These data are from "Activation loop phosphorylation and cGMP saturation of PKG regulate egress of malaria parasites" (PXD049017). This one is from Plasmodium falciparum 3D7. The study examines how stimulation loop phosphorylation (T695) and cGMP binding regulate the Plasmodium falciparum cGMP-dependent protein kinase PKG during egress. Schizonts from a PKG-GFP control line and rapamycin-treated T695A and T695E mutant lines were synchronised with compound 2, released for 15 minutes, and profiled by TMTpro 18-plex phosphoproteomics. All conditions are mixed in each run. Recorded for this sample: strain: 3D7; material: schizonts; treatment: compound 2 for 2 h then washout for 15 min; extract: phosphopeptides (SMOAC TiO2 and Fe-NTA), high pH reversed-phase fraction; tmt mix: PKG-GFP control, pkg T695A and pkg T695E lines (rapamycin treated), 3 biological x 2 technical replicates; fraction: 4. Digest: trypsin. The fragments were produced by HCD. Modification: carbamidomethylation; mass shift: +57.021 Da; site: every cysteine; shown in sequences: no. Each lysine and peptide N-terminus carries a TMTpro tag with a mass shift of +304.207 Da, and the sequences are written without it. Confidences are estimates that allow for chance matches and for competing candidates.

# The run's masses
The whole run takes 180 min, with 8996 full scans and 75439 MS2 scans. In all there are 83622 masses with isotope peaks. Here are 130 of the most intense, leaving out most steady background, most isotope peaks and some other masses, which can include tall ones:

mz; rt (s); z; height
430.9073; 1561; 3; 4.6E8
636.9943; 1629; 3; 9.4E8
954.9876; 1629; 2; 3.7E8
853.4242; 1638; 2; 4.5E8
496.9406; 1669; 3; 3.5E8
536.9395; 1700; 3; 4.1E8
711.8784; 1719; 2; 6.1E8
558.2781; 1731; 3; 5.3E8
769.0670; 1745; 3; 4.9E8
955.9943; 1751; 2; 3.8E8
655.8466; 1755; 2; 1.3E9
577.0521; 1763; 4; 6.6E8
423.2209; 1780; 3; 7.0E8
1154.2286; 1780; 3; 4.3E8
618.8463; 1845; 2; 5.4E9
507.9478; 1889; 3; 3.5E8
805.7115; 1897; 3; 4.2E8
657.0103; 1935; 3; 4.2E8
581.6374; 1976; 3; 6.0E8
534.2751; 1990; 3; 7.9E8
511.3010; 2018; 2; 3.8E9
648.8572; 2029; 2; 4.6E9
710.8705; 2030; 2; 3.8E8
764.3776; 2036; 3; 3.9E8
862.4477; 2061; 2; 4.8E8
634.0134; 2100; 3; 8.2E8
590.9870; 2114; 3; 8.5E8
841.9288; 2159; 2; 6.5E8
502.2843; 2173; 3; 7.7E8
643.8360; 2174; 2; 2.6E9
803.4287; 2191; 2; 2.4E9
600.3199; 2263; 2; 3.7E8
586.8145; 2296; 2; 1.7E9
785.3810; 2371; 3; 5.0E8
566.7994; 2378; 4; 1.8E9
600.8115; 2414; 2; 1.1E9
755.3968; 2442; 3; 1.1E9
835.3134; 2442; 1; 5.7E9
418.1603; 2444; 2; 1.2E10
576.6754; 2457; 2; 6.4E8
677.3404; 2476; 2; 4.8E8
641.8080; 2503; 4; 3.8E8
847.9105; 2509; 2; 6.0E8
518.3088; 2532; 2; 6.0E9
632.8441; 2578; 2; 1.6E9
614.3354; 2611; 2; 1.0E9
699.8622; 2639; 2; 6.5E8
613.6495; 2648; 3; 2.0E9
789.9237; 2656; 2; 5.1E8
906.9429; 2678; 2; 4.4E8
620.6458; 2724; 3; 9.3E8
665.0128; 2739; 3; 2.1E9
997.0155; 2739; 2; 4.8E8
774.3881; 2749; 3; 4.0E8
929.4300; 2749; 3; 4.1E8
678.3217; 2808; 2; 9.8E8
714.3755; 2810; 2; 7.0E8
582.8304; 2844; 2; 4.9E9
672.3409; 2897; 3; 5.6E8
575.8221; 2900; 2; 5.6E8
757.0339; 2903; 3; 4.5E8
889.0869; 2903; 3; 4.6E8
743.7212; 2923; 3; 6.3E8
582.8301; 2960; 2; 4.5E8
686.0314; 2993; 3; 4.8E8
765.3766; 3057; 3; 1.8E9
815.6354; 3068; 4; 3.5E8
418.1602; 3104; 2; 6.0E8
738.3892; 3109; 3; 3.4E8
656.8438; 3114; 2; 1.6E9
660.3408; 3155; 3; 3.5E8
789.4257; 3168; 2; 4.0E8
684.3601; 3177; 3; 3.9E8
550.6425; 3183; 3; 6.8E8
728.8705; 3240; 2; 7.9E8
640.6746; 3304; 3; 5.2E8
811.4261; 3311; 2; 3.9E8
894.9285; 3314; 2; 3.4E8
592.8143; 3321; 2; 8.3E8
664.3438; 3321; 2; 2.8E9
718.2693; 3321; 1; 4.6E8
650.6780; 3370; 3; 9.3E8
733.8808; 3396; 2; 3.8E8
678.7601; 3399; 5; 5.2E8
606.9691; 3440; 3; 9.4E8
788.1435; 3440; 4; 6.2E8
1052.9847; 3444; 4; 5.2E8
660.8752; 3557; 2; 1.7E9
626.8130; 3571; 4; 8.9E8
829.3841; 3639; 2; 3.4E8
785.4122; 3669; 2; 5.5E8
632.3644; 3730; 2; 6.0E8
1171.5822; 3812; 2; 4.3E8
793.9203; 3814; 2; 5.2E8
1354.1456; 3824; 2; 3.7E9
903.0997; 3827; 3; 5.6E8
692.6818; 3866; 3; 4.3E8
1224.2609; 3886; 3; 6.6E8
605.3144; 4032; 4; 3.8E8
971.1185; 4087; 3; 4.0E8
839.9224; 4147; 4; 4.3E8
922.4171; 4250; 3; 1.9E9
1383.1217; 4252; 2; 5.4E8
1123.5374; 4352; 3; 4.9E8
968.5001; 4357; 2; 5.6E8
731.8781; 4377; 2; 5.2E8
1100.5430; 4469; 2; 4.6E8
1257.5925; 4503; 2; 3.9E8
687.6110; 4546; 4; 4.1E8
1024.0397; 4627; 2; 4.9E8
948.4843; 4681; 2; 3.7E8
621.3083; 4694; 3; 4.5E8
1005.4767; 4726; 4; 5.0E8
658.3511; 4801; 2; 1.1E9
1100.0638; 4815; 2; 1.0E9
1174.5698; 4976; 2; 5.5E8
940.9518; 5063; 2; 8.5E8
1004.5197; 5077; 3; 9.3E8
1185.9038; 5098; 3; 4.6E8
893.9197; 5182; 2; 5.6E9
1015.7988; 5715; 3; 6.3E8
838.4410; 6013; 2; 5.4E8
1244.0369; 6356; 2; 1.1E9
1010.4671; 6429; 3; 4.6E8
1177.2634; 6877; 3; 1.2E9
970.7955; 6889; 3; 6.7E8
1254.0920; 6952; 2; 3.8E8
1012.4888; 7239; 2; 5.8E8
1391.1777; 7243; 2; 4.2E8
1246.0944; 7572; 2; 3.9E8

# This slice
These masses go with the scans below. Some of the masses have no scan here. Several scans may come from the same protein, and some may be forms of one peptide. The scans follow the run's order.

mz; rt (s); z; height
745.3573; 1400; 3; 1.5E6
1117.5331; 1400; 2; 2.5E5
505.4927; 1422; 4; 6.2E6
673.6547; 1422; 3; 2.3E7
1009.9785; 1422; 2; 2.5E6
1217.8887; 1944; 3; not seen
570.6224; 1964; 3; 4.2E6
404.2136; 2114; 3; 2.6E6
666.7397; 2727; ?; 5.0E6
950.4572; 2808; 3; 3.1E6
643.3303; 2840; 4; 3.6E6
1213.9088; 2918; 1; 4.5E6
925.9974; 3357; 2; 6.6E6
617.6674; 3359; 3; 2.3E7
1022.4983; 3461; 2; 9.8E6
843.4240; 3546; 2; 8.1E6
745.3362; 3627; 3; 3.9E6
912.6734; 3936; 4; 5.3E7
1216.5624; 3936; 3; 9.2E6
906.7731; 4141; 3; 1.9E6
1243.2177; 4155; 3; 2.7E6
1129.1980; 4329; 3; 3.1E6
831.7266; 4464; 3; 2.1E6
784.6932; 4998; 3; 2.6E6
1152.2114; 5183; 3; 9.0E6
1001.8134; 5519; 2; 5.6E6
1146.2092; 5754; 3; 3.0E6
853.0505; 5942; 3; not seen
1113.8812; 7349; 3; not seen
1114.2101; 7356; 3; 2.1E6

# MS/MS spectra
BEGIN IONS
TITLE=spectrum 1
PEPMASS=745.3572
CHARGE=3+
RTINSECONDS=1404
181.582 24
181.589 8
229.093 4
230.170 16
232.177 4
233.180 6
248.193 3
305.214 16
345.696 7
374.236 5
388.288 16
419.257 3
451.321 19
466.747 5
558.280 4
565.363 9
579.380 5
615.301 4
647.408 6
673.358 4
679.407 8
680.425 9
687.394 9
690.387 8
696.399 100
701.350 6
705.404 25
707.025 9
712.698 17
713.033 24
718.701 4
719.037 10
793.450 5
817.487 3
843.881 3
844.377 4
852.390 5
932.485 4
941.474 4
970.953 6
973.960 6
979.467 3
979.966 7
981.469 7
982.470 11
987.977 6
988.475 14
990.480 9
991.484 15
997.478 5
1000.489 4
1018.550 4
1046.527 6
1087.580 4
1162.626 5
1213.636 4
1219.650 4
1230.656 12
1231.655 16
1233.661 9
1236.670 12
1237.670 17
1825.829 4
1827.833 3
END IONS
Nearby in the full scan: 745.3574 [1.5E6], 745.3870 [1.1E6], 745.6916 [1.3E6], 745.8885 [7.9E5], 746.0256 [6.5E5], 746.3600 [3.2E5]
Labelled peaks: precursor-H3PO4^3 13C at 713.033; y1 at 451.321; precursor-H3PO4^3 at 712.698; tag ion at 305.214; y2 at 565.363; b3 at 690.387; y3 at 679.407; b3^2 at 345.696; b7 at 1046.527; y4 at 793.450; b6^2 at 466.747; b6 at 932.485; b8-H3PO4^2 at 558.280; b9-H3PO4^2 at 615.301; b3-NH3 at 673.358; b1 at 419.257
Candidates, best first:
1) NRDGANNS[Phospho]NNNNNK, probability 99%

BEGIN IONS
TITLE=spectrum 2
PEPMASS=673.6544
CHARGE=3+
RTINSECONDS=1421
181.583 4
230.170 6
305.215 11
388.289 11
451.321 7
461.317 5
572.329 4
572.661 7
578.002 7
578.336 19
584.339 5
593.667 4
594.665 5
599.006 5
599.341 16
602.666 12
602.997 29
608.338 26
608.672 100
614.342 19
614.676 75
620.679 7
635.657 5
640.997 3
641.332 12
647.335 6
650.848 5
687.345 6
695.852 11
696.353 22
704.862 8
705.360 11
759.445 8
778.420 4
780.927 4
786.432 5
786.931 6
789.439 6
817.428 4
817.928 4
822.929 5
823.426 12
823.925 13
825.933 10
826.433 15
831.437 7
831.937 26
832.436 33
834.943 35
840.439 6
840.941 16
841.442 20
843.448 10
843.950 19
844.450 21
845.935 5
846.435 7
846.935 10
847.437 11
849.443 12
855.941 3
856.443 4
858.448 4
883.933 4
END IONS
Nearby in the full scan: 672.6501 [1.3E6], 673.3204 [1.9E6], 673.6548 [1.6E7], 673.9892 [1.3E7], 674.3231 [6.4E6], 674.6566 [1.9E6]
Labelled peaks: tag ion at 305.215; b4-H3PO4 at 759.445; y1 at 451.321; y8-H3PO4^2 at 647.335; b1 at 461.317; precursor-H3PO4^3 at 640.997
Candidates, best first:
1) RS[Phospho]QTCS[Phospho]NNRK, probability 70%
2) RSQT[Phospho]CS[Phospho]NNRK, probability 15%
3) anything else, probability 15%
Positional isomers that this scan does not fully resolve.

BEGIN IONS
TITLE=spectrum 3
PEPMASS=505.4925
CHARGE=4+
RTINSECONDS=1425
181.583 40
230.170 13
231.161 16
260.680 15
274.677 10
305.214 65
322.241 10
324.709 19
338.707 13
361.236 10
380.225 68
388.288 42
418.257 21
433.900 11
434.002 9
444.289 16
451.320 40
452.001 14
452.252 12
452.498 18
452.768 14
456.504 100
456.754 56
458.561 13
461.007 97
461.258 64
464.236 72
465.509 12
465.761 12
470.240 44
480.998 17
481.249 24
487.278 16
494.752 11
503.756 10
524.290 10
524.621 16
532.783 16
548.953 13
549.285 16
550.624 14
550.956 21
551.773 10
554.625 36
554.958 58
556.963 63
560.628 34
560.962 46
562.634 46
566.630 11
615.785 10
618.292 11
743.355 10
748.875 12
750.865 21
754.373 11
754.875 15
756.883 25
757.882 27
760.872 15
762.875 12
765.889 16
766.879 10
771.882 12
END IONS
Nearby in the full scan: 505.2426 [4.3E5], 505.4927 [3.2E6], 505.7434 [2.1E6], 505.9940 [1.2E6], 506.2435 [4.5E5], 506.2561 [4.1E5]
Labelled peaks: b4-H3PO4^2 at 380.225; tag ion at 305.214; y1 at 451.320; precursor-H3PO4^4 13C at 481.249; y4^2 at 418.257; precursor-H3PO4^4 at 480.998; y6-H3PO4^2 at 532.783; b1^2 at 231.161; y5-H3PO4^2 at 452.768; b3^2 at 338.707; b2^2 at 274.677; y3^2 at 361.236
Candidates, best first:
1) RSQT[Phospho]CS[Phospho]NNRK, probability 90%

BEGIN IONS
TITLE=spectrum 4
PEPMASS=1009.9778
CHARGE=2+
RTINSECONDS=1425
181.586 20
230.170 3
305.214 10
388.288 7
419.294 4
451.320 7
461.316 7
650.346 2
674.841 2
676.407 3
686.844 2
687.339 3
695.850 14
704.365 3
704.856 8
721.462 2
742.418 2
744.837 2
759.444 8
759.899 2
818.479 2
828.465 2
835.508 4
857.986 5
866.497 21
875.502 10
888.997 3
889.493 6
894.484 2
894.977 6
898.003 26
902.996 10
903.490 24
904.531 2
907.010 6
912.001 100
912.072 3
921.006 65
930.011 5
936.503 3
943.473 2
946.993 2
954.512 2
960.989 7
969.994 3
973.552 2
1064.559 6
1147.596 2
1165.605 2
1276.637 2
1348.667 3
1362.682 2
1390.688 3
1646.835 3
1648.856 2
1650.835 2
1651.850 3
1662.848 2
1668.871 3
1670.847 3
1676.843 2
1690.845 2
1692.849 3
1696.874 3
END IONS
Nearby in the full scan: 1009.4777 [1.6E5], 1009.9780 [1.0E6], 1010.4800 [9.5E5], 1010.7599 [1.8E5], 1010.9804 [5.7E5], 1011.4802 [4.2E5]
Labelled peaks: tag ion at 305.214; b4-H3PO4 at 759.444; y1 at 451.320; b1 at 461.316; precursor-H3PO4^2 at 960.989; y6-H3PO4 at 1064.559; y4 at 835.508; y4-NH3 at 818.479; y3 at 721.462; y7-H3PO4 at 1165.605; y5-H3PO4 at 904.531
Candidates, best first:
1) RS[Phospho]QTCS[Phospho]NNRK, probability 60%
2) RSQT[Phospho]CS[Phospho]NNRK, probability 30%
Positional isomers that this scan does not fully resolve.

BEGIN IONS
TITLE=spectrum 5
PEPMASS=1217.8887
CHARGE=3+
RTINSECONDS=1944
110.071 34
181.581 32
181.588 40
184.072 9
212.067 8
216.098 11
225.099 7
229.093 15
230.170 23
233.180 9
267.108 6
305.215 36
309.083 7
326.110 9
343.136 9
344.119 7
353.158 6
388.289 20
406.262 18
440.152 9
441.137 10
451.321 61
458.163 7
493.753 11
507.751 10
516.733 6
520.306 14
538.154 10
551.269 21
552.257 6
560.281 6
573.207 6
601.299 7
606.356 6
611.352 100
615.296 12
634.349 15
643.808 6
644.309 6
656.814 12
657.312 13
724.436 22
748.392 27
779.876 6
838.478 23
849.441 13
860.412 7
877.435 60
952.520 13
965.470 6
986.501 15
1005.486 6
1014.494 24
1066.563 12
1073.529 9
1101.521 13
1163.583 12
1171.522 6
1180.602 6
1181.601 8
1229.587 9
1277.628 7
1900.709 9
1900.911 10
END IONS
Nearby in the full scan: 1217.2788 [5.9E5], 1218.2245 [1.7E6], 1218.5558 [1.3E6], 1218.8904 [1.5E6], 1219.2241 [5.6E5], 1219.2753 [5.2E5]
Labelled peaks: y2 at 611.352; y1 at 451.321; b5 at 877.435; tag ion at 305.215; imm H at 110.071; b4 at 748.392; b6 at 1014.494; y4 at 838.478; y3 at 724.436; b7^2 at 551.269; b1 at 406.262; a6 at 986.501; b3 at 634.349; internal NN at 229.093; b2 at 520.306; a5 at 849.441; b7 at 1101.521; b9-NH3^2 at 657.312; y5 at 952.520; y7-NH3 at 1163.583; b8^2 at 615.296; y6 at 1066.563; b9-H2O^2 at 656.814; internal SQ at 216.098; b6^2 at 507.751; internal NNN at 343.136; b8 at 1229.587; a7 at 1073.529; y7 13C at 1181.601; y8-NH3 at 1277.628; internal DNNN at 458.163; internal DNN at 344.119; b5-NH3 at 860.412; internal HS at 225.099; internal EH at 267.108; y7 at 1180.602; b11^2 at 779.876; a3 at 606.356; internal HSQ at 353.158
Candidates, best first:
1) TNNNEHSQTLDNNNNNDNNNNNNICK, probability 99%

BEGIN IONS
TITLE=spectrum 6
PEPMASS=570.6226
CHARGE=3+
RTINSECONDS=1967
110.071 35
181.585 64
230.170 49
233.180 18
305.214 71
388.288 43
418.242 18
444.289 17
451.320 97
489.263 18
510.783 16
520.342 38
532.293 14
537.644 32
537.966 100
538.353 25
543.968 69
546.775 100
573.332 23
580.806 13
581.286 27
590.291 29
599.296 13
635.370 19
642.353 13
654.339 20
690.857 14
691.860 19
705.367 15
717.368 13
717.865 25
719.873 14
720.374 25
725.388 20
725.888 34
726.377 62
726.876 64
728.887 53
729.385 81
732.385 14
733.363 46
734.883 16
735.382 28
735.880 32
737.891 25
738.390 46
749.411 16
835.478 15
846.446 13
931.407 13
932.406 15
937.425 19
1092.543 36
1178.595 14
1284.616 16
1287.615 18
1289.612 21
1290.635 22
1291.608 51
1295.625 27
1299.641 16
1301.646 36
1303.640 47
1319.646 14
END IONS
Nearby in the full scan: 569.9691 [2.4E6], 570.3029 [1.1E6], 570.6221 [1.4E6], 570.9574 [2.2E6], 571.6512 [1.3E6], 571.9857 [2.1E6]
Labelled peaks: precursor-H3PO4^3 at 537.966; b6^2 at 546.775; y1 at 451.320; tag ion at 305.214; b3-NH3 at 733.363; y2-H3PO4 at 520.342; b6 at 1092.543; b7-H3PO4^2 at 581.286; b2-NH3 at 573.332; y3-H3PO4 at 635.370; b5^2 at 489.263; y4-H3PO4 at 749.411; b3-H2O at 732.385; b4-NH3 at 846.446
Candidates, best first:
1) RECINDS[Phospho]K, probability 99%

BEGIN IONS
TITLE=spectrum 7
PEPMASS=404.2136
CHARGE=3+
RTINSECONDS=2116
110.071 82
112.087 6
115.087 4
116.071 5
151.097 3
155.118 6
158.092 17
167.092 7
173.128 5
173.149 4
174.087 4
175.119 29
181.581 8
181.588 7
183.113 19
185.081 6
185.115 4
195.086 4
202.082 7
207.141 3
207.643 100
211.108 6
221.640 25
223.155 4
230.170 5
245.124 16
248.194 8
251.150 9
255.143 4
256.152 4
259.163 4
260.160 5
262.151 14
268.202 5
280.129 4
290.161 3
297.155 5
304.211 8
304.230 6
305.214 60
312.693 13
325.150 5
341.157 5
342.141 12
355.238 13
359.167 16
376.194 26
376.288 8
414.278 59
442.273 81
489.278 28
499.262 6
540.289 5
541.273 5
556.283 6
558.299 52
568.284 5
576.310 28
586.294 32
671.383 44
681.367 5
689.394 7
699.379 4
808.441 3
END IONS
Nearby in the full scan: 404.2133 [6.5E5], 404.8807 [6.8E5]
Labelled peaks: imm H at 110.071; b1 at 442.273; tag ion at 305.214; a1 at 414.278; y5-H3PO4 at 558.299; y6-H3PO4 at 671.383; y1 at 175.119; y4 at 489.278; y3 at 376.194; b1^2 at 221.640; y1-NH3 at 158.092; y2-NH3 at 245.124; y3-NH3 at 359.167; y2 at 262.151; b3-H3PO4^2 at 312.693; internal NS at 202.082; imm R-NH3 at 112.087; internal NS-CO at 174.087
Candidates, best first:
1) HIS[Phospho]LNSR, probability 99%

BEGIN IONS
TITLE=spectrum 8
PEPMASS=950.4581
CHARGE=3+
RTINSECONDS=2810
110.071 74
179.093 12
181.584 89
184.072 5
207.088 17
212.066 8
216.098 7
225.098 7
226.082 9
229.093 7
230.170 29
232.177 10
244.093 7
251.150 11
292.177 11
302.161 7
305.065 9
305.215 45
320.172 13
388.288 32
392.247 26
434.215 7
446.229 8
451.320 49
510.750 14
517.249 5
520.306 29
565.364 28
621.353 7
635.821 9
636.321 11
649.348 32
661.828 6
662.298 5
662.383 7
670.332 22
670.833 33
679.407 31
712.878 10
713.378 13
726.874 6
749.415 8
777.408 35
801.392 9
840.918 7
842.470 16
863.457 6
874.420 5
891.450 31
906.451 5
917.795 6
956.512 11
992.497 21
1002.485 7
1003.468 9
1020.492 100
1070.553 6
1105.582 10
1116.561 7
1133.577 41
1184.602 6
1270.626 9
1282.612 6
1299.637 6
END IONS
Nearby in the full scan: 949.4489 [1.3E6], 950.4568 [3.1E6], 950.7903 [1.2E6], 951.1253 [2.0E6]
Labelled peaks: b6 at 1020.492; imm H at 110.071; y1 at 451.320; tag ion at 305.215; b7 at 1133.577; b4 at 777.408; b9-H3PO4^2 13C at 670.833; b3 at 649.348; y3 at 679.407; b5 at 891.450; b2 at 520.306; y2 at 565.364; b1 at 392.247; b9-H3PO4^2 at 670.332; a6 at 992.497; y4 at 842.470; b8^2 13C at 636.321; internal IH at 251.150; y5 at 956.512; a7 at 1105.582; b6-NH3 at 1003.468; b8^2 at 635.821; b8 at 1270.626; internal NE-H2O at 226.082; internal HS[Phospho] at 305.065; a4 at 749.415; y3-NH3 at 662.383; internal NE-CO at 216.098; b12-H3PO4^2 at 840.918; internal NN at 229.093; internal NE at 244.093; b6-H2O at 1002.485; a3 at 621.353; a5 at 863.457; b10-H3PO4^2 at 726.874; y6 at 1070.553; y7 at 1184.602; b5-NH3 at 874.420
Candidates, best first:
1) SQEQNEIHS[Phospho]INNNNYNNK via the M+1 peak, probability 98%

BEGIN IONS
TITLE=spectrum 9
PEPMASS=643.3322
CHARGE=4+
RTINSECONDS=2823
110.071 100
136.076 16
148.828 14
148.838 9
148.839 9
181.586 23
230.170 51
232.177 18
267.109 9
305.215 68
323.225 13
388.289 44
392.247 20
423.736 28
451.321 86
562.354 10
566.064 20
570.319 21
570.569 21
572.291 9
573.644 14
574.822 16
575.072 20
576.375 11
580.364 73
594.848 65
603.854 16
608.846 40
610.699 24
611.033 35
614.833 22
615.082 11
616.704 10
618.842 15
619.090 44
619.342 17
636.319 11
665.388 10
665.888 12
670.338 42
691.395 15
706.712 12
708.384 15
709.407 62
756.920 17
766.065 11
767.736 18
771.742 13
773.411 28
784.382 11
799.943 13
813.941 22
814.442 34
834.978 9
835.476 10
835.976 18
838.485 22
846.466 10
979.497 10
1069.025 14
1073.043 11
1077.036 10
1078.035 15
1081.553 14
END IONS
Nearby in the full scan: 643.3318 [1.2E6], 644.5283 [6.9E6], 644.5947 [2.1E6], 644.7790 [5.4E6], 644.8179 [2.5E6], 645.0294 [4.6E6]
Labelled peaks: imm H at 110.071; y1 at 451.321; y2 at 580.364; tag ion at 305.215; y3 at 709.407; precursor-H3PO4^4 13C at 619.090; b3 at 670.338; b5^2 at 608.846; b9-H3PO4^2 13C at 814.442; y4^2 at 423.736; b9-H3PO4^2 at 813.941; b1 at 392.247; precursor-H3PO4^4 13C2 at 619.342; b8-H3PO4^2 at 756.920; imm Y at 136.076; precursor-H3PO4^4 at 618.842; y3-H2O at 691.395; b6^2 13C at 665.888; b4 at 784.382; b6^2 at 665.388; y4 at 846.466; y2-H2O at 562.354; y7-H3PO4^2 at 572.291
Candidates, best first:
1) SYDNKIS[Phospho]NNHEEK, probability 99%

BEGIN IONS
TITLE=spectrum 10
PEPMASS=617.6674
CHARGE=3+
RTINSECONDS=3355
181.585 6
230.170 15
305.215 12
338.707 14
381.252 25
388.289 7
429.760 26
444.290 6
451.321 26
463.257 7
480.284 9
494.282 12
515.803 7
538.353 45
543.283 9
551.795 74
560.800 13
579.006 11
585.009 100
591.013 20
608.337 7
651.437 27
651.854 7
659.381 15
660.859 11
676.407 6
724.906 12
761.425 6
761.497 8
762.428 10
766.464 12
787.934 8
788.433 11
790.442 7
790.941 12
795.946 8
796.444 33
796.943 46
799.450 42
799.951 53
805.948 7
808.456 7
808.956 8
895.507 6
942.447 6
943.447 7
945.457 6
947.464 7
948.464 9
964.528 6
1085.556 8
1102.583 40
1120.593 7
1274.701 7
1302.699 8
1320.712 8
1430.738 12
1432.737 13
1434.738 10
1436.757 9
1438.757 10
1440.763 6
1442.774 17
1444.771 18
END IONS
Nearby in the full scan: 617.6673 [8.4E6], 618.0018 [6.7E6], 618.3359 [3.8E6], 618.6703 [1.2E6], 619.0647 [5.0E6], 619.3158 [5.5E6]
Labelled peaks: precursor-H3PO4^3 at 585.009; b7-H3PO4^2 at 551.795; y2 at 538.353; b7-H3PO4 at 1102.583; y3 at 651.437; b5-H3PO4^2 at 429.760; y1 at 451.321; b3-NH3 at 659.381; b3^2 at 338.707; tag ion at 305.215; y4 at 766.464; b6-H3PO4^2 at 494.282; b9-H3PO4 at 1302.699; b8-H3PO4^2 at 608.337; b9-H3PO4^2 at 651.854; y6-H3PO4 at 964.528; y5 at 895.507; b3 at 676.407
Candidates, best first:
1) RTNIS[Phospho]EDLSK, probability 99%

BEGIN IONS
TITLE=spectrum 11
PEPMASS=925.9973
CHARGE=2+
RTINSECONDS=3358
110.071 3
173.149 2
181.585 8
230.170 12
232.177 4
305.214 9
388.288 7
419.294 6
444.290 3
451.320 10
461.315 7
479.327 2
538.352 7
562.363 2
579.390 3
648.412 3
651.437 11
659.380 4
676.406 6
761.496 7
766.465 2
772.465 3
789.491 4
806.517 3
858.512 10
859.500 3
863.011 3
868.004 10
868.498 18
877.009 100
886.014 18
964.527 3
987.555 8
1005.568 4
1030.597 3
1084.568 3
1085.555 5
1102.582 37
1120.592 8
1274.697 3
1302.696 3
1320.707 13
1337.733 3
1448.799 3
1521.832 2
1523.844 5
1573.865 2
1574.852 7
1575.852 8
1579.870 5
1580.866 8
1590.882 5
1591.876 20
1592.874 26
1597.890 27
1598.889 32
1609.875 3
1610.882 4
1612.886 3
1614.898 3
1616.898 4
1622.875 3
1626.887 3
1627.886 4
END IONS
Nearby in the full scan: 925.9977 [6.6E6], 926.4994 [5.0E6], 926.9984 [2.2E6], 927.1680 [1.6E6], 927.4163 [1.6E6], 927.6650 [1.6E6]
The same neutral mass as scan 10, in a different charge state and at about the same time. The peaks in common include scan 10's b3, y1, y2, y3 and y4.
Labelled peaks: precursor-H3PO4^2 at 877.009; b7-H3PO4 at 1102.582; y3 at 651.437; y1 at 451.320; b5-H3PO4 at 858.512; tag ion at 305.214; b6-H3PO4 at 987.555; a4 at 761.496; y2 at 538.352; b1 at 461.315; b3 at 676.406; b3-NH3 at 659.380; b4 at 789.491; b9-H3PO4 at 1302.696; y6-H3PO4 at 964.527; a3 at 648.412; b4-NH3 at 772.465; b2 at 562.363; y4 at 766.465
Candidates, best first:
1) RTNIS[Phospho]EDLSK, probability 99%

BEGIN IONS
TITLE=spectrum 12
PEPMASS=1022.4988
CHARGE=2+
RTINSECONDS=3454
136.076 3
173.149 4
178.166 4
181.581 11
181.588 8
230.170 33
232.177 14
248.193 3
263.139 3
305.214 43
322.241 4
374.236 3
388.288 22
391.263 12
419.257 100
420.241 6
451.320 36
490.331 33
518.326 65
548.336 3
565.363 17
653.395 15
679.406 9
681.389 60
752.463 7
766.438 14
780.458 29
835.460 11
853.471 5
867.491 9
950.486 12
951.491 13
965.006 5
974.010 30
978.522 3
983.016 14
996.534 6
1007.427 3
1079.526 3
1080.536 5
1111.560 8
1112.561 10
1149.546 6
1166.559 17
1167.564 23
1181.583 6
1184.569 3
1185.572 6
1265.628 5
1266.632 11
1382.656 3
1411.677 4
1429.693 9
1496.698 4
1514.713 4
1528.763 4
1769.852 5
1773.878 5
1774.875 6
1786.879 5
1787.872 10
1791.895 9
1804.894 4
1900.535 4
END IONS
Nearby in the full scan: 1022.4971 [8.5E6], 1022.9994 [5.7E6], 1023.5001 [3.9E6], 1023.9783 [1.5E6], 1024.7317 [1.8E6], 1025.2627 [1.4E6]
Labelled peaks: b1 at 419.257; b2 at 518.326; b3 at 681.389; tag ion at 305.214; y1 at 451.320; a2 at 490.331; b4 at 780.458; y8-H3PO4 13C at 1167.564; y2 at 565.363; y8-H3PO4 at 1166.559; a3 at 653.395; y4 at 766.438; y6-H3PO4 13C at 951.491; y6-H3PO4 at 950.486; a1 at 391.263; y5-H3PO4 at 835.460; b7 13C at 1112.561; b5 at 867.491; y3 at 679.406; b7 at 1111.560; a4 at 752.463; b6 at 996.534; y9-H3PO4 at 1265.628; y7-H3PO4 at 1079.526; imm Y at 136.076; b6-H2O at 978.522; y2-NH3 at 548.336; internal VY at 263.139
Candidates, best first:
1) NVYVSEDS[Phospho]SNNK, probability 98%

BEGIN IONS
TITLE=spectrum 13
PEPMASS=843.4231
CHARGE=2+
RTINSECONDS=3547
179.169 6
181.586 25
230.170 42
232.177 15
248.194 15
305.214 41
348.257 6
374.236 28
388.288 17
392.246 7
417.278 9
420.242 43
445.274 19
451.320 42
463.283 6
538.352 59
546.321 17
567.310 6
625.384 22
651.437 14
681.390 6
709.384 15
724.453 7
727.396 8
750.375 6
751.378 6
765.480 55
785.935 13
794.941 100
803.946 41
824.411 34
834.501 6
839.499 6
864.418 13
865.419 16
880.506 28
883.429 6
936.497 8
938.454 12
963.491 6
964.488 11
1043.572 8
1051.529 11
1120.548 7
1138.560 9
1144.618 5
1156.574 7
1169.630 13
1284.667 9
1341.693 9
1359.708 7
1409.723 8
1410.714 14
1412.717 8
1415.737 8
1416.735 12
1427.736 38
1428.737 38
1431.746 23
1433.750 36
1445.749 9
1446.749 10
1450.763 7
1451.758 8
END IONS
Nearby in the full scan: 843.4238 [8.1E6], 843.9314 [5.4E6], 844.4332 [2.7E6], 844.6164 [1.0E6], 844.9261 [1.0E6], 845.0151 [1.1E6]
Labelled peaks: y2 at 538.352; b1 at 420.242; y1 at 451.320; tag ion at 305.214; y3 at 625.384; b5-H3PO4 at 864.418; y4 at 724.453; a1 at 392.246; b4-H3PO4 at 750.375; b2 at 567.310; b6-H3PO4 at 963.491
Candidates, best first:
1) DFS[Phospho]NNVSSK, probability 99%

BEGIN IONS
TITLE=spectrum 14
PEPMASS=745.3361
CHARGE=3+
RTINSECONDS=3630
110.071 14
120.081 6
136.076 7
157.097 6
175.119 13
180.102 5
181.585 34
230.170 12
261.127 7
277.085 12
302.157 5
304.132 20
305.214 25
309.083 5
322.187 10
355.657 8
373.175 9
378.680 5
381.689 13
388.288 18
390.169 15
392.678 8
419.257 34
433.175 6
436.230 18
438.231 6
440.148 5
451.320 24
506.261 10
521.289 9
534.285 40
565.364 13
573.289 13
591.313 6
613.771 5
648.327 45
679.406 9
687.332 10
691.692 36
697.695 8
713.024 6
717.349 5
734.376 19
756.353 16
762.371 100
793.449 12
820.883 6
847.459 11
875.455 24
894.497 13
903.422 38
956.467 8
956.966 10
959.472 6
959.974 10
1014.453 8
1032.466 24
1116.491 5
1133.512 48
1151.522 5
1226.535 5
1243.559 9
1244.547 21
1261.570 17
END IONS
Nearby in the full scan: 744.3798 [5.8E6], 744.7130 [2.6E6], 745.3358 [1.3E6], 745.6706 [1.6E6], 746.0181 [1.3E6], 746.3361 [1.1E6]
Labelled peaks: b4 at 762.371; y9-H3PO4 at 1133.512; b3 at 648.327; b2 at 534.285; y7-H3PO4 at 903.422; b1 at 419.257; tag ion at 305.214; y8-H3PO4 at 1032.466; b5 at 875.455; a4 at 734.376; y3 at 436.230; y10-H3PO4 at 1261.570; y6-H3PO4 at 756.353; imm H at 110.071; y1 at 175.119; y4 at 573.289; a5 at 847.459; y5 at 687.332; y2 at 322.187; imm F at 120.081; y6-H3PO4^2 at 378.680
Candidates, best first:
1) NDNNLQTEFS[Phospho]NHNFR, probability 99%

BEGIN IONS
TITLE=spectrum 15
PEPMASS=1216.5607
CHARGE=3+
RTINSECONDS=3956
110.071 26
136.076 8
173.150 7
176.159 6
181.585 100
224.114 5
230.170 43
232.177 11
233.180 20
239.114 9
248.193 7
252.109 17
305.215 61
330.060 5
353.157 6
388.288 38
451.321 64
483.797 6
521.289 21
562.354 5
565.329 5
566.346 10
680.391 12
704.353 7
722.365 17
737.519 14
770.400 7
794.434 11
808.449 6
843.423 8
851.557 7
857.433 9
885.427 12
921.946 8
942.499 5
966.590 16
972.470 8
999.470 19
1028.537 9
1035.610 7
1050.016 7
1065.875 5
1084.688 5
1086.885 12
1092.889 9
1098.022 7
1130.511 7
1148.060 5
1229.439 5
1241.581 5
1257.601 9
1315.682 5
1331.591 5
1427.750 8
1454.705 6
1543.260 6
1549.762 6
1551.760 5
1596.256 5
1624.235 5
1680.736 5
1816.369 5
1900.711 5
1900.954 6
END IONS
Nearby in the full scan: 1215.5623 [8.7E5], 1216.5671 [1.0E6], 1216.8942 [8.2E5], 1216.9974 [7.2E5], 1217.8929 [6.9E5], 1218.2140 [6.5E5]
Labelled peaks: y1 at 451.321; tag ion at 305.215; imm H at 110.071; b3 at 966.590; b1 at 737.519; y3 at 680.391; y4 at 794.434; y2 at 566.346; y6 at 1028.537; y8 at 1257.601; b2 at 851.557; b4-H3PO4 at 1035.610; internal THN at 353.157; b3^2 at 483.797
Candidates, best first:
1) KNDS[Phospho]FEDANDDTHNVNDSFNNDK, probability 80%
2) KNDSFEDANDDT[Phospho]HNVNDSFNNDK, probability 5%
Positional isomers that this scan does not fully resolve.

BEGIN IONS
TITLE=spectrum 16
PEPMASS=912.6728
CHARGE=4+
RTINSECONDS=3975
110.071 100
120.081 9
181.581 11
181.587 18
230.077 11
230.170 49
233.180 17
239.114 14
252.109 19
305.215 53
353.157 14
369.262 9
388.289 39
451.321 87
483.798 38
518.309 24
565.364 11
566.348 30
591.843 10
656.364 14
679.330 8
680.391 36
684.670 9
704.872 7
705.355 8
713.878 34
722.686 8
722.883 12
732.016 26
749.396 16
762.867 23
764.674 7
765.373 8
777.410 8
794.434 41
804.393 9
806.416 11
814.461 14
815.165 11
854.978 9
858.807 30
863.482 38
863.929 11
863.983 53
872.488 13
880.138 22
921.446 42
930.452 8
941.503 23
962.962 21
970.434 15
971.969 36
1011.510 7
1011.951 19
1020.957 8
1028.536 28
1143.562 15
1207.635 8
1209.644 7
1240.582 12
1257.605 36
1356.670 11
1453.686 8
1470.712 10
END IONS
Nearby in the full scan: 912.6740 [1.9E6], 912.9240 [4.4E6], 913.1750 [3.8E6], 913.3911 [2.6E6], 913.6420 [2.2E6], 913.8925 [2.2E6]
Labelled peaks: imm H at 110.071; y1 at 451.321; tag ion at 305.215; b11-H3PO4^2 at 921.446; y4 at 794.434; b3^2 at 483.798; b12-H3PO4^2 at 971.969; y3 at 680.391; y8 at 1257.605; b7-H3PO4^2 at 713.878; y2 at 566.348; y6 at 1028.536; b4-H3PO4^2 at 518.309; b7^2 at 762.867; y5 at 941.503; b12-H2O^2 at 1011.951; internal HN at 252.109; b8-H3PO4^2 at 749.396; b11^2 at 970.434; y7 at 1143.562; internal TH at 239.114; internal THN at 353.157; b6-H3PO4^2 at 656.364; y8-NH3 at 1240.582; b10-H3PO4^2 at 863.929; y9 at 1356.670; internal ND at 230.077; b9-H3PO4^2 at 806.416; y10 at 1470.712; b5-H3PO4^2 at 591.843; imm F at 120.081; y11^2 at 804.393; b1^2 at 369.262; y4-NH3 at 777.410; b6^2 at 705.355; y10-NH3 at 1453.686; b12^2 at 1020.957; y6-NH3 at 1011.510; b14^3 at 764.674
Candidates, best first:
1) KNDS[Phospho]FEDANDDTHNVNDSFNNDK, probability 99%

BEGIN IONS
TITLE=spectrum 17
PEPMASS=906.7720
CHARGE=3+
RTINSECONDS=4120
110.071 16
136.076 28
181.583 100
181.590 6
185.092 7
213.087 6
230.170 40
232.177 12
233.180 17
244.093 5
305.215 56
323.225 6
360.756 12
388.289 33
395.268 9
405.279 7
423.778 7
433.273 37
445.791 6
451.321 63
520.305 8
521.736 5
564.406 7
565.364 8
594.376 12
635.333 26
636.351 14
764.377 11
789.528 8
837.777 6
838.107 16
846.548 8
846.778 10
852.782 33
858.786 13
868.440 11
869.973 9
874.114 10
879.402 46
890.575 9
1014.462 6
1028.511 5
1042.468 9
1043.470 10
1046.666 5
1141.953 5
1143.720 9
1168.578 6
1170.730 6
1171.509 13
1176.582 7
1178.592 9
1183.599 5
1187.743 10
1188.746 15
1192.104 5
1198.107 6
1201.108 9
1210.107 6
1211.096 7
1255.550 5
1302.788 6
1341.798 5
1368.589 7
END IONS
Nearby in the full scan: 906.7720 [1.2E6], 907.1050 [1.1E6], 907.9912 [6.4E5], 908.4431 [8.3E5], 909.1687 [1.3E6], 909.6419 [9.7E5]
Labelled peaks: y1 at 451.321; tag ion at 305.215; b5 at 879.402; b1 at 433.273; imm Y at 136.076; b3 at 635.333; y8-H3PO4 13C at 1188.746; b7 at 1171.509; y8-H3PO4^2 at 594.376; y3^2 at 360.756; b4 at 764.377; b6 13C at 1043.470; y8-H3PO4 at 1187.743; y4-H3PO4^2 at 395.268; y5-H3PO4 at 890.575; b6 at 1042.468; y4-H3PO4 at 789.528; b2 at 520.305; b9-CH4SO at 1368.589; a1 at 405.279; y5-H3PO4^2 at 445.791
Candidates, best first:
1) QSDEDYEM[Oxidation]NPSITS[Phospho]LRK via the M+1 peak, probability 95%

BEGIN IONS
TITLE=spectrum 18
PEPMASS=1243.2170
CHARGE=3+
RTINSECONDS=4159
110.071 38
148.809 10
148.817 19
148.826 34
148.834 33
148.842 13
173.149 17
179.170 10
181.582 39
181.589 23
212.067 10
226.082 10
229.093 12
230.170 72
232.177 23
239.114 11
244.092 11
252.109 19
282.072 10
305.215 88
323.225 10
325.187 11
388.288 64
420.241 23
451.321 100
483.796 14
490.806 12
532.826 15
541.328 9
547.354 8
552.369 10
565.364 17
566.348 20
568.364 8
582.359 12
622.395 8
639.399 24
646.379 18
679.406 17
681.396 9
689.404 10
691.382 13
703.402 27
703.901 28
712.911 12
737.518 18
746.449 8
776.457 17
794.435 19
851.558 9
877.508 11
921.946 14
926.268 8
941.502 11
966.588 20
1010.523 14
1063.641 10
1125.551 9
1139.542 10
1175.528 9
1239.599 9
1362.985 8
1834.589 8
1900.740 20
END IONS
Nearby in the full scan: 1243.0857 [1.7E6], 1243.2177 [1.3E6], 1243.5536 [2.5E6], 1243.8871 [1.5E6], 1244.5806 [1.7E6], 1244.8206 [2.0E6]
Compared with scan 16, this peptide measures about 79.97 Da heavier. The peaks in common include scan 16's b3^2, y1, y2, y4 and y5.
Labelled peaks: y1 at 451.321; tag ion at 305.215; imm H at 110.071; y2 at 566.348; b3 at 966.588; y4 at 794.435; b1 at 737.518; y6-H3PO4 at 1010.523; b3^2 at 483.796; y5 at 941.502; y7-H3PO4 at 1125.551; b2 at 851.558; y8-H3PO4 at 1239.599
Candidates, best first:
1) KNDS[Phospho]FEDANDDTHNVNDS[Phospho]FNNDK, probability 70%
2) KNDSFEDANDDT[Phospho]HNVNDS[Phospho]FNNDK, probability 30%
Positional isomers that this scan does not fully resolve.

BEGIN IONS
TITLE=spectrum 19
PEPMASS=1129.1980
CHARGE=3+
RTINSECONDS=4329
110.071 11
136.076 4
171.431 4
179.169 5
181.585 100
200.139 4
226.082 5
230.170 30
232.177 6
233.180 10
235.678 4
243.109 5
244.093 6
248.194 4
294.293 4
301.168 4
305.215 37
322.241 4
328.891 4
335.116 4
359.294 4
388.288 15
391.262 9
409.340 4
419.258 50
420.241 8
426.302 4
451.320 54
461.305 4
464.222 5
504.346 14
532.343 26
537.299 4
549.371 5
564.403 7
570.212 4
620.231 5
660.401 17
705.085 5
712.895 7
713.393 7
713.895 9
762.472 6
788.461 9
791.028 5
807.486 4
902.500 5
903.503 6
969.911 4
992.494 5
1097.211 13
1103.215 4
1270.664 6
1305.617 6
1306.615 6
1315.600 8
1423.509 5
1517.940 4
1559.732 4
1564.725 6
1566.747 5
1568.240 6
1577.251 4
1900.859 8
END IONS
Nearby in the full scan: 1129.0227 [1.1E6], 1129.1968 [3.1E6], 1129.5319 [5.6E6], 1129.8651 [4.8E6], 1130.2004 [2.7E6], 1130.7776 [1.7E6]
Labelled peaks: y1 at 451.320; b1 at 419.258; tag ion at 305.215; b2 at 532.343; b3 at 660.401; a2 at 504.346; a1 at 391.262; b4 at 788.461; y2 at 564.403; y3-H2O at 713.393; y9-H3PO4^2 at 712.895; b8 13C at 1306.615; b8 at 1305.617; y4-H3PO4 at 762.472; b5 at 902.500; imm Y at 136.076
Candidates, best first:
1) NIQQNQCDQWEDNRYTQES[Phospho]IK, probability 95%
2) NIQQNQCDQWEDNRYT[Phospho]QESIK, probability 5%
Positional isomers that this scan does not fully resolve.

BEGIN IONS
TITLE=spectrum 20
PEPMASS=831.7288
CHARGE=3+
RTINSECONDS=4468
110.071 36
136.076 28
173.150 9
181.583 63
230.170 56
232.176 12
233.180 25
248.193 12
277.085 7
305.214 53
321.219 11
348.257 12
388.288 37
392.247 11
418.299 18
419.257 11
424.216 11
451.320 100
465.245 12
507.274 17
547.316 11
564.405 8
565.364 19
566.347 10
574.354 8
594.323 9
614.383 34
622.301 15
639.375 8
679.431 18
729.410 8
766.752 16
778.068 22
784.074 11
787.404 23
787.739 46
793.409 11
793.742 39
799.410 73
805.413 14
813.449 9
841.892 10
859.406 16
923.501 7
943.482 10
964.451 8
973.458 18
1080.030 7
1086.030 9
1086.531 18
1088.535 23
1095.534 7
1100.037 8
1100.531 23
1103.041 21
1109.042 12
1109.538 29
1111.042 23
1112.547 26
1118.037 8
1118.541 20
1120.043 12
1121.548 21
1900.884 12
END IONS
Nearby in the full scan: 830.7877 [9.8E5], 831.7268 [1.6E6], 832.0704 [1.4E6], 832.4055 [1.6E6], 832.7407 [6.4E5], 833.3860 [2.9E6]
Labelled peaks: y1 at 451.320; tag ion at 305.214; y2 at 614.383; imm Y at 136.076; b2 at 507.274; b3 at 622.301; b1 at 392.247; b5-H3PO4^2 at 424.216; y5-CH4SO at 943.482; b8-H3PO4^2 at 594.323; y3 at 729.410
Candidates, best first:
1) SDDRS[Phospho]LINSNMM[Oxidation]DYK, probability 65%
2) SDDRS[Phospho]LINSNM[Oxidation]MDYK, probability 30%
Positional isomers that this scan does not fully resolve.

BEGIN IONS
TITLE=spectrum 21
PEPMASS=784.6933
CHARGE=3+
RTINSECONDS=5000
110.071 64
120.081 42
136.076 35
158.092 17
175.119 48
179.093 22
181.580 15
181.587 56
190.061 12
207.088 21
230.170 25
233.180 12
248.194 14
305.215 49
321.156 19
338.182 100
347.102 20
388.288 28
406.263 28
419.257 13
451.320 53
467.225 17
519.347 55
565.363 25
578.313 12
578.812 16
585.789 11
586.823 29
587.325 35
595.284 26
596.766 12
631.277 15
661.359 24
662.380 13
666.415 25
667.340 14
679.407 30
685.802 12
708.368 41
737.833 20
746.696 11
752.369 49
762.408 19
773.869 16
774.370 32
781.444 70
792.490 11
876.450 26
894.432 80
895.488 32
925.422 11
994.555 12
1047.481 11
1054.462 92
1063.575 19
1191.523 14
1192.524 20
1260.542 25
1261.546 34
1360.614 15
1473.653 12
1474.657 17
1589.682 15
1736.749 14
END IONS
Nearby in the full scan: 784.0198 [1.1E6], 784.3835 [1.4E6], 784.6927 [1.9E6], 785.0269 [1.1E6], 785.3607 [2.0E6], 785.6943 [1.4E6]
Labelled peaks: y2 at 338.182; y8 at 1054.462; y7 at 894.432; b4 at 781.444; imm H at 110.071; b2 at 519.347; tag ion at 305.215; y1 at 175.119; imm F at 120.081; y5 at 708.368; imm Y at 136.076; y10-H3PO4 13C at 1261.546; b5 at 895.488; b1 at 406.263; y4 at 595.284; b3 at 666.415; y10-H3PO4 at 1260.542; y9 13C at 1192.524; internal CGE at 347.102; y2-NH3 at 321.156; b7-H3PO4 at 1063.575; y3 at 467.225; y12-H3PO4 13C at 1474.657; y1-NH3 at 158.092; b11-H3PO4^2 at 773.869; y9 at 1191.523; b6 at 994.555; y12-H3PO4 at 1473.653
Candidates, best first:
1) TLFDNVS[Phospho]HCGEIQEYR, probability 99%

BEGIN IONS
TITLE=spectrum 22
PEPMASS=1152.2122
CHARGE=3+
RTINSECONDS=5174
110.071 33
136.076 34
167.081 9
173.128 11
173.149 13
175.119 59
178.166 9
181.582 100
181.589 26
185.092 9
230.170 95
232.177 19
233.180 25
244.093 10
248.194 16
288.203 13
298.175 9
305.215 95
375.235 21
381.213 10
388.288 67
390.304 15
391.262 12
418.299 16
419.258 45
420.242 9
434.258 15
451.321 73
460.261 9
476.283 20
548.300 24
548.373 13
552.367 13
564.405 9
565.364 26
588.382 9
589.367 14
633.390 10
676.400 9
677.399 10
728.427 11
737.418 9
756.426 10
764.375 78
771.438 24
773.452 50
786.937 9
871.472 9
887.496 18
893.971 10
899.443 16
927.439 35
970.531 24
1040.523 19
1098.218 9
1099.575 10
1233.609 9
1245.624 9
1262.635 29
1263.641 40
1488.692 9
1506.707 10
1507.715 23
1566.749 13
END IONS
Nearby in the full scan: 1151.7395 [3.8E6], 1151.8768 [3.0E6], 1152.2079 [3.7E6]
Labelled peaks: tag ion at 305.215; b4 at 764.375; y1 at 175.119; y7 at 773.452; b1 at 419.258; b5 at 927.439; imm Y at 136.076; y9-CH4SO at 970.531; b2 at 548.300; y3 at 375.235; y4 at 476.283; b6 at 1040.523; y8 at 887.496; a5 at 899.443; y5 at 589.367; y2 at 288.203; a1 at 391.262; y10-CH4SO at 1099.575; y7-NH3 at 756.426; y6 13C at 677.399; y6 at 676.400; internal PSI at 298.175
Candidates, best first:
1) NETDYIKQSDEDY[Phospho]EM[Oxidation]NPSITSLR via the M+2 peak, probability 65%
2) NETDYIKQS[Phospho]DEDYEM[Oxidation]NPSITSLR via the M+2 peak, probability 30%
Positional isomers that this scan does not fully resolve.

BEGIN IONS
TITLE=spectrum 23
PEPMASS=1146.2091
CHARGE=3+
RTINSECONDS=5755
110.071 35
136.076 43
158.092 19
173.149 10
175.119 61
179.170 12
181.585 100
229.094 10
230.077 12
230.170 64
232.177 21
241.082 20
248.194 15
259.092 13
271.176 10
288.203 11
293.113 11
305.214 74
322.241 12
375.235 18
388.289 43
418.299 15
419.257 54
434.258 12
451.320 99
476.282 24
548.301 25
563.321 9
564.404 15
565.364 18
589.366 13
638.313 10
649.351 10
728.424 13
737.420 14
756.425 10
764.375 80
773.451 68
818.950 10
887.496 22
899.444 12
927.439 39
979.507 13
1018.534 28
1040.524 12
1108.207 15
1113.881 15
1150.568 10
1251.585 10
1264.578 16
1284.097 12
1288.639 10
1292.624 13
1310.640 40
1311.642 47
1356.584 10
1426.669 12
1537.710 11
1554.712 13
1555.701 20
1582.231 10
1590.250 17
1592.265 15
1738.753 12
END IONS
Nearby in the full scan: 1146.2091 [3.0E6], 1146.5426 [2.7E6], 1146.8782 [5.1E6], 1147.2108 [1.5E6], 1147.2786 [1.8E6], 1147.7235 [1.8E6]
Labelled peaks: b4 at 764.375; tag ion at 305.214; y7 at 773.451; y1 at 175.119; b1 at 419.257; y11 13C at 1311.642; imm Y at 136.076; y11 at 1310.640; b5 at 927.439; y9 at 1018.534; b2 at 548.301; y4 at 476.282; y8 at 887.496; y1-NH3 at 158.092; y3 at 375.235; y13 at 1554.712; y5 at 589.366; y11-H2O at 1292.624; b6 at 1040.524; a5 at 899.444; y15-H3PO4 at 1738.753; y2 at 288.203; internal YE at 293.113; y2-NH3 at 271.176; b3 at 649.351; y7-NH3 at 756.425
Candidates, best first:
1) NETDYIKQS[Phospho]DEDYEMNPSITSLR, probability 99%

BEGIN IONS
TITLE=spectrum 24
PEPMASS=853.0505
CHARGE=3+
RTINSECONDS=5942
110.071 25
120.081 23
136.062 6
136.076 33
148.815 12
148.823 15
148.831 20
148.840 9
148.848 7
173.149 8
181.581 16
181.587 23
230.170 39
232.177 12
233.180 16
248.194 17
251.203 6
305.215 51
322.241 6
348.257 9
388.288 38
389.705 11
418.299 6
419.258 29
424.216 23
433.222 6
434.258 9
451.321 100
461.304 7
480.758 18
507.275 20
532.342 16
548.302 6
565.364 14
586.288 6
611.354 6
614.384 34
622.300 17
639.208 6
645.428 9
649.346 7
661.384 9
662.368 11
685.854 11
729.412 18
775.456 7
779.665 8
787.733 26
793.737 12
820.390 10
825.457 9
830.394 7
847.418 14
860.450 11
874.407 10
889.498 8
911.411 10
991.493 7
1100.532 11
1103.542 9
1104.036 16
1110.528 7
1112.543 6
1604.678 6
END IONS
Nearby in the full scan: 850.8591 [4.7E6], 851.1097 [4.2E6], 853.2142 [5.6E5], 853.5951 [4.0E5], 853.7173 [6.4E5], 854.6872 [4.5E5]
Labelled peaks: y1 at 451.321; tag ion at 305.215; y2 at 614.384; imm Y at 136.076; b5-H3PO4^2 at 424.216; b2 at 507.275; y3 at 729.412; b6-H3PO4^2 at 480.758; b3 at 622.300; b5-H3PO4 at 847.418; y4 at 860.450; b4^2 at 389.705; precursor-H3PO4^3 at 820.390; y5 at 991.493; b7^2 at 586.288
Candidates, best first:
1) SDDRS[Phospho]LINS[Phospho]NMMDYK, probability 99%

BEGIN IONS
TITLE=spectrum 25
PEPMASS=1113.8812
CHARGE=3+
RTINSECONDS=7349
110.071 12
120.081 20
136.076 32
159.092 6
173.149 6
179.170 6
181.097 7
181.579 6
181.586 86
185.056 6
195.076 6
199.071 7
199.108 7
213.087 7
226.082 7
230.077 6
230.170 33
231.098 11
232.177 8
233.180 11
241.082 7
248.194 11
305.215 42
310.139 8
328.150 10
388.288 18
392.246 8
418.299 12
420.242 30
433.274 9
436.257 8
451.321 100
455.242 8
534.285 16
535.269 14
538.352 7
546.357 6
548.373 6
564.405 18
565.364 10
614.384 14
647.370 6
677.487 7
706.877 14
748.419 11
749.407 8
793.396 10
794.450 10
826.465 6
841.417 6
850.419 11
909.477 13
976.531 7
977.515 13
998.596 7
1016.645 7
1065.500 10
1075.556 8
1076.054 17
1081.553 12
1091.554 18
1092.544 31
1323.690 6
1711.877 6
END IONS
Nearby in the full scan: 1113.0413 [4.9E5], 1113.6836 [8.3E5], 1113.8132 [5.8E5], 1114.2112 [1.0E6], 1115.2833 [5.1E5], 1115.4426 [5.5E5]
Labelled peaks: y1 at 451.321; tag ion at 305.215; imm Y at 136.076; b7 at 1091.554; y16-H3PO4^2 13C at 1076.054; b2 at 534.285; y9^2 at 706.877; b4 at 748.419; internal PTE at 328.150; internal PTE-H2O at 310.139; y16-H3PO4^2 at 1075.556; y5 at 998.596; b6 at 976.531; b3 at 647.370
Candidates, best first:
1) NDLTLDDPTELIS[Phospho]DEGNNYLRDK via the M+1 peak, probability 55%
2) NDLTLDDPT[Phospho]ELISDEGNNYLRDK via the M+1 peak, probability 30%
3) anything else, probability 15%
Positional isomers that this scan does not fully resolve.

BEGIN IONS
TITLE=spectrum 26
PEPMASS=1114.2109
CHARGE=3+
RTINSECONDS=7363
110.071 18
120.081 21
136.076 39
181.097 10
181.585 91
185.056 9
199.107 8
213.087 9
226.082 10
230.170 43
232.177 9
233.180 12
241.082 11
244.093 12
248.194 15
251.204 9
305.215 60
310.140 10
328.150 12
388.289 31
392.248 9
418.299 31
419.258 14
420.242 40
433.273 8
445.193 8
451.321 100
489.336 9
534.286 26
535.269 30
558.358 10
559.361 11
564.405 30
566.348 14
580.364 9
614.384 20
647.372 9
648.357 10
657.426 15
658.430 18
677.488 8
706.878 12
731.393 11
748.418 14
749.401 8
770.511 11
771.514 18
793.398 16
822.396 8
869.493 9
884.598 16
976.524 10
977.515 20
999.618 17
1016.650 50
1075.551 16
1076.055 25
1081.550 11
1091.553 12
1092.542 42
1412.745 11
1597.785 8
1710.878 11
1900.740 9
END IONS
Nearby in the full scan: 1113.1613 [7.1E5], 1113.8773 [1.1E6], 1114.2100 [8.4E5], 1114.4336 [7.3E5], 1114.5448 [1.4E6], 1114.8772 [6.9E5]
Labelled peaks: y1 at 451.321; tag ion at 305.215; b7 at 1092.542; b1 at 420.242; imm Y at 136.076; b2 at 535.269; y16-H3PO4^2 13C at 1076.055; b6 at 977.515; y16-H3PO4^2 at 1075.551; y2 at 566.348; y9^2 at 706.878; y12-NH3 at 1710.878; b4-H2O at 731.393; y9 at 1412.745; b3 at 648.357; a1 at 392.248; internal TLDD at 445.193; b4 at 749.401; y11-NH3 at 1597.785
Candidates, best first:
1) N[Deamidated]DLTLDDPT[Phospho]ELISDEGNNYLRDK via the M+1 peak, probability 90%

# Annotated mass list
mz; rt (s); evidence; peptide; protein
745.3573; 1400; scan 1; NRDGANNS[Phospho]NNNNNK; GCalpha
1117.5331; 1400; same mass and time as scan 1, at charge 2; NRDGANNS[Phospho]NNNNNK; GCalpha
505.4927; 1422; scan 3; RSQT[Phospho]CS[Phospho]NNRK; GCalpha
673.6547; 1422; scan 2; RS[Phospho]QTCS[Phospho]NNRK (site uncertain); GCalpha
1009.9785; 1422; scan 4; RS[Phospho]QTCS[Phospho]NNRK (site uncertain); GCalpha
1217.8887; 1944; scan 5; TNNNEHSQTLDNNNNNDNNNNNNICK; GCalpha
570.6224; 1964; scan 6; RECINDS[Phospho]K; GCalpha
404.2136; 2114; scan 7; HIS[Phospho]LNSR; GCalpha
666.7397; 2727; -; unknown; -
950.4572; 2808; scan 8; SQEQNEIHS[Phospho]INNNNYNNK via the M+1 peak; GCalpha
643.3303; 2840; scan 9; SYDNKIS[Phospho]NNHEEK; GCalpha
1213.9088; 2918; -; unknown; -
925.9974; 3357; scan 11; RTNIS[Phospho]EDLSK; GCalpha
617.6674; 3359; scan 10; RTNIS[Phospho]EDLSK; GCalpha
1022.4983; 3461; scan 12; NVYVSEDS[Phospho]SNNK; GCalpha
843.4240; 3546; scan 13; DFS[Phospho]NNVSSK; GCalpha
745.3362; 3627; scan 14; NDNNLQTEFS[Phospho]NHNFR; GCalpha
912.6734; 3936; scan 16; KNDS[Phospho]FEDANDDTHNVNDSFNNDK; GCalpha
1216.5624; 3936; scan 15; KNDS[Phospho]FEDANDDTHNVNDSFNNDK (site uncertain); GCalpha
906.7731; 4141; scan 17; QSDEDYEM[Oxidation]NPSITS[Phospho]LRK via the M+1 peak; GCalpha
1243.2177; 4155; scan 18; KNDS[Phospho]FEDANDDTHNVNDS[Phospho]FNNDK (site uncertain); GCalpha
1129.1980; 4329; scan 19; NIQQNQCDQWEDNRYTQES[Phospho]IK (site uncertain); GCalpha
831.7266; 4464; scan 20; SDDRS[Phospho]LINSNMM[Oxidation]DYK (site uncertain); GCalpha
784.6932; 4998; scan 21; TLFDNVS[Phospho]HCGEIQEYR; GCalpha
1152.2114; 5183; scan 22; NETDYIKQSDEDY[Phospho]EM[Oxidation]NPSITSLR via the M+2 peak (site uncertain); GCalpha
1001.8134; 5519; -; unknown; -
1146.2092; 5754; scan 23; NETDYIKQS[Phospho]DEDYEMNPSITSLR; GCalpha
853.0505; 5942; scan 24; SDDRS[Phospho]LINS[Phospho]NMMDYK; GCalpha
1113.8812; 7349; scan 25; NDLTLDDPTELIS[Phospho]DEGNNYLRDK via the M+1 peak (site uncertain); GCalpha
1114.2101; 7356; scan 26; N[Deamidated]DLTLDDPT[Phospho]ELISDEGNNYLRDK via the M+1 peak; GCalpha

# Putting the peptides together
- Scans 1, 2, 3, 4, 5, 6, 7, 8, 9, 10, 11, 12, 13, 14, 15, 16, 17, 18, 19, 20, 21, 22, 23, 24, 25 and 26: 18 peptides of Guanylate cyclase alpha (GCalpha, Q8IHY1). These scans cover residues 548-573, 584-595, 605-637, 656-662, 697-706, 826-857, 871-884, 1097-1117, 1293-1308, 1317-1326, 2549-2580, 2586-2598, 2603-2617 and 3195-3217 of its 4226 residues.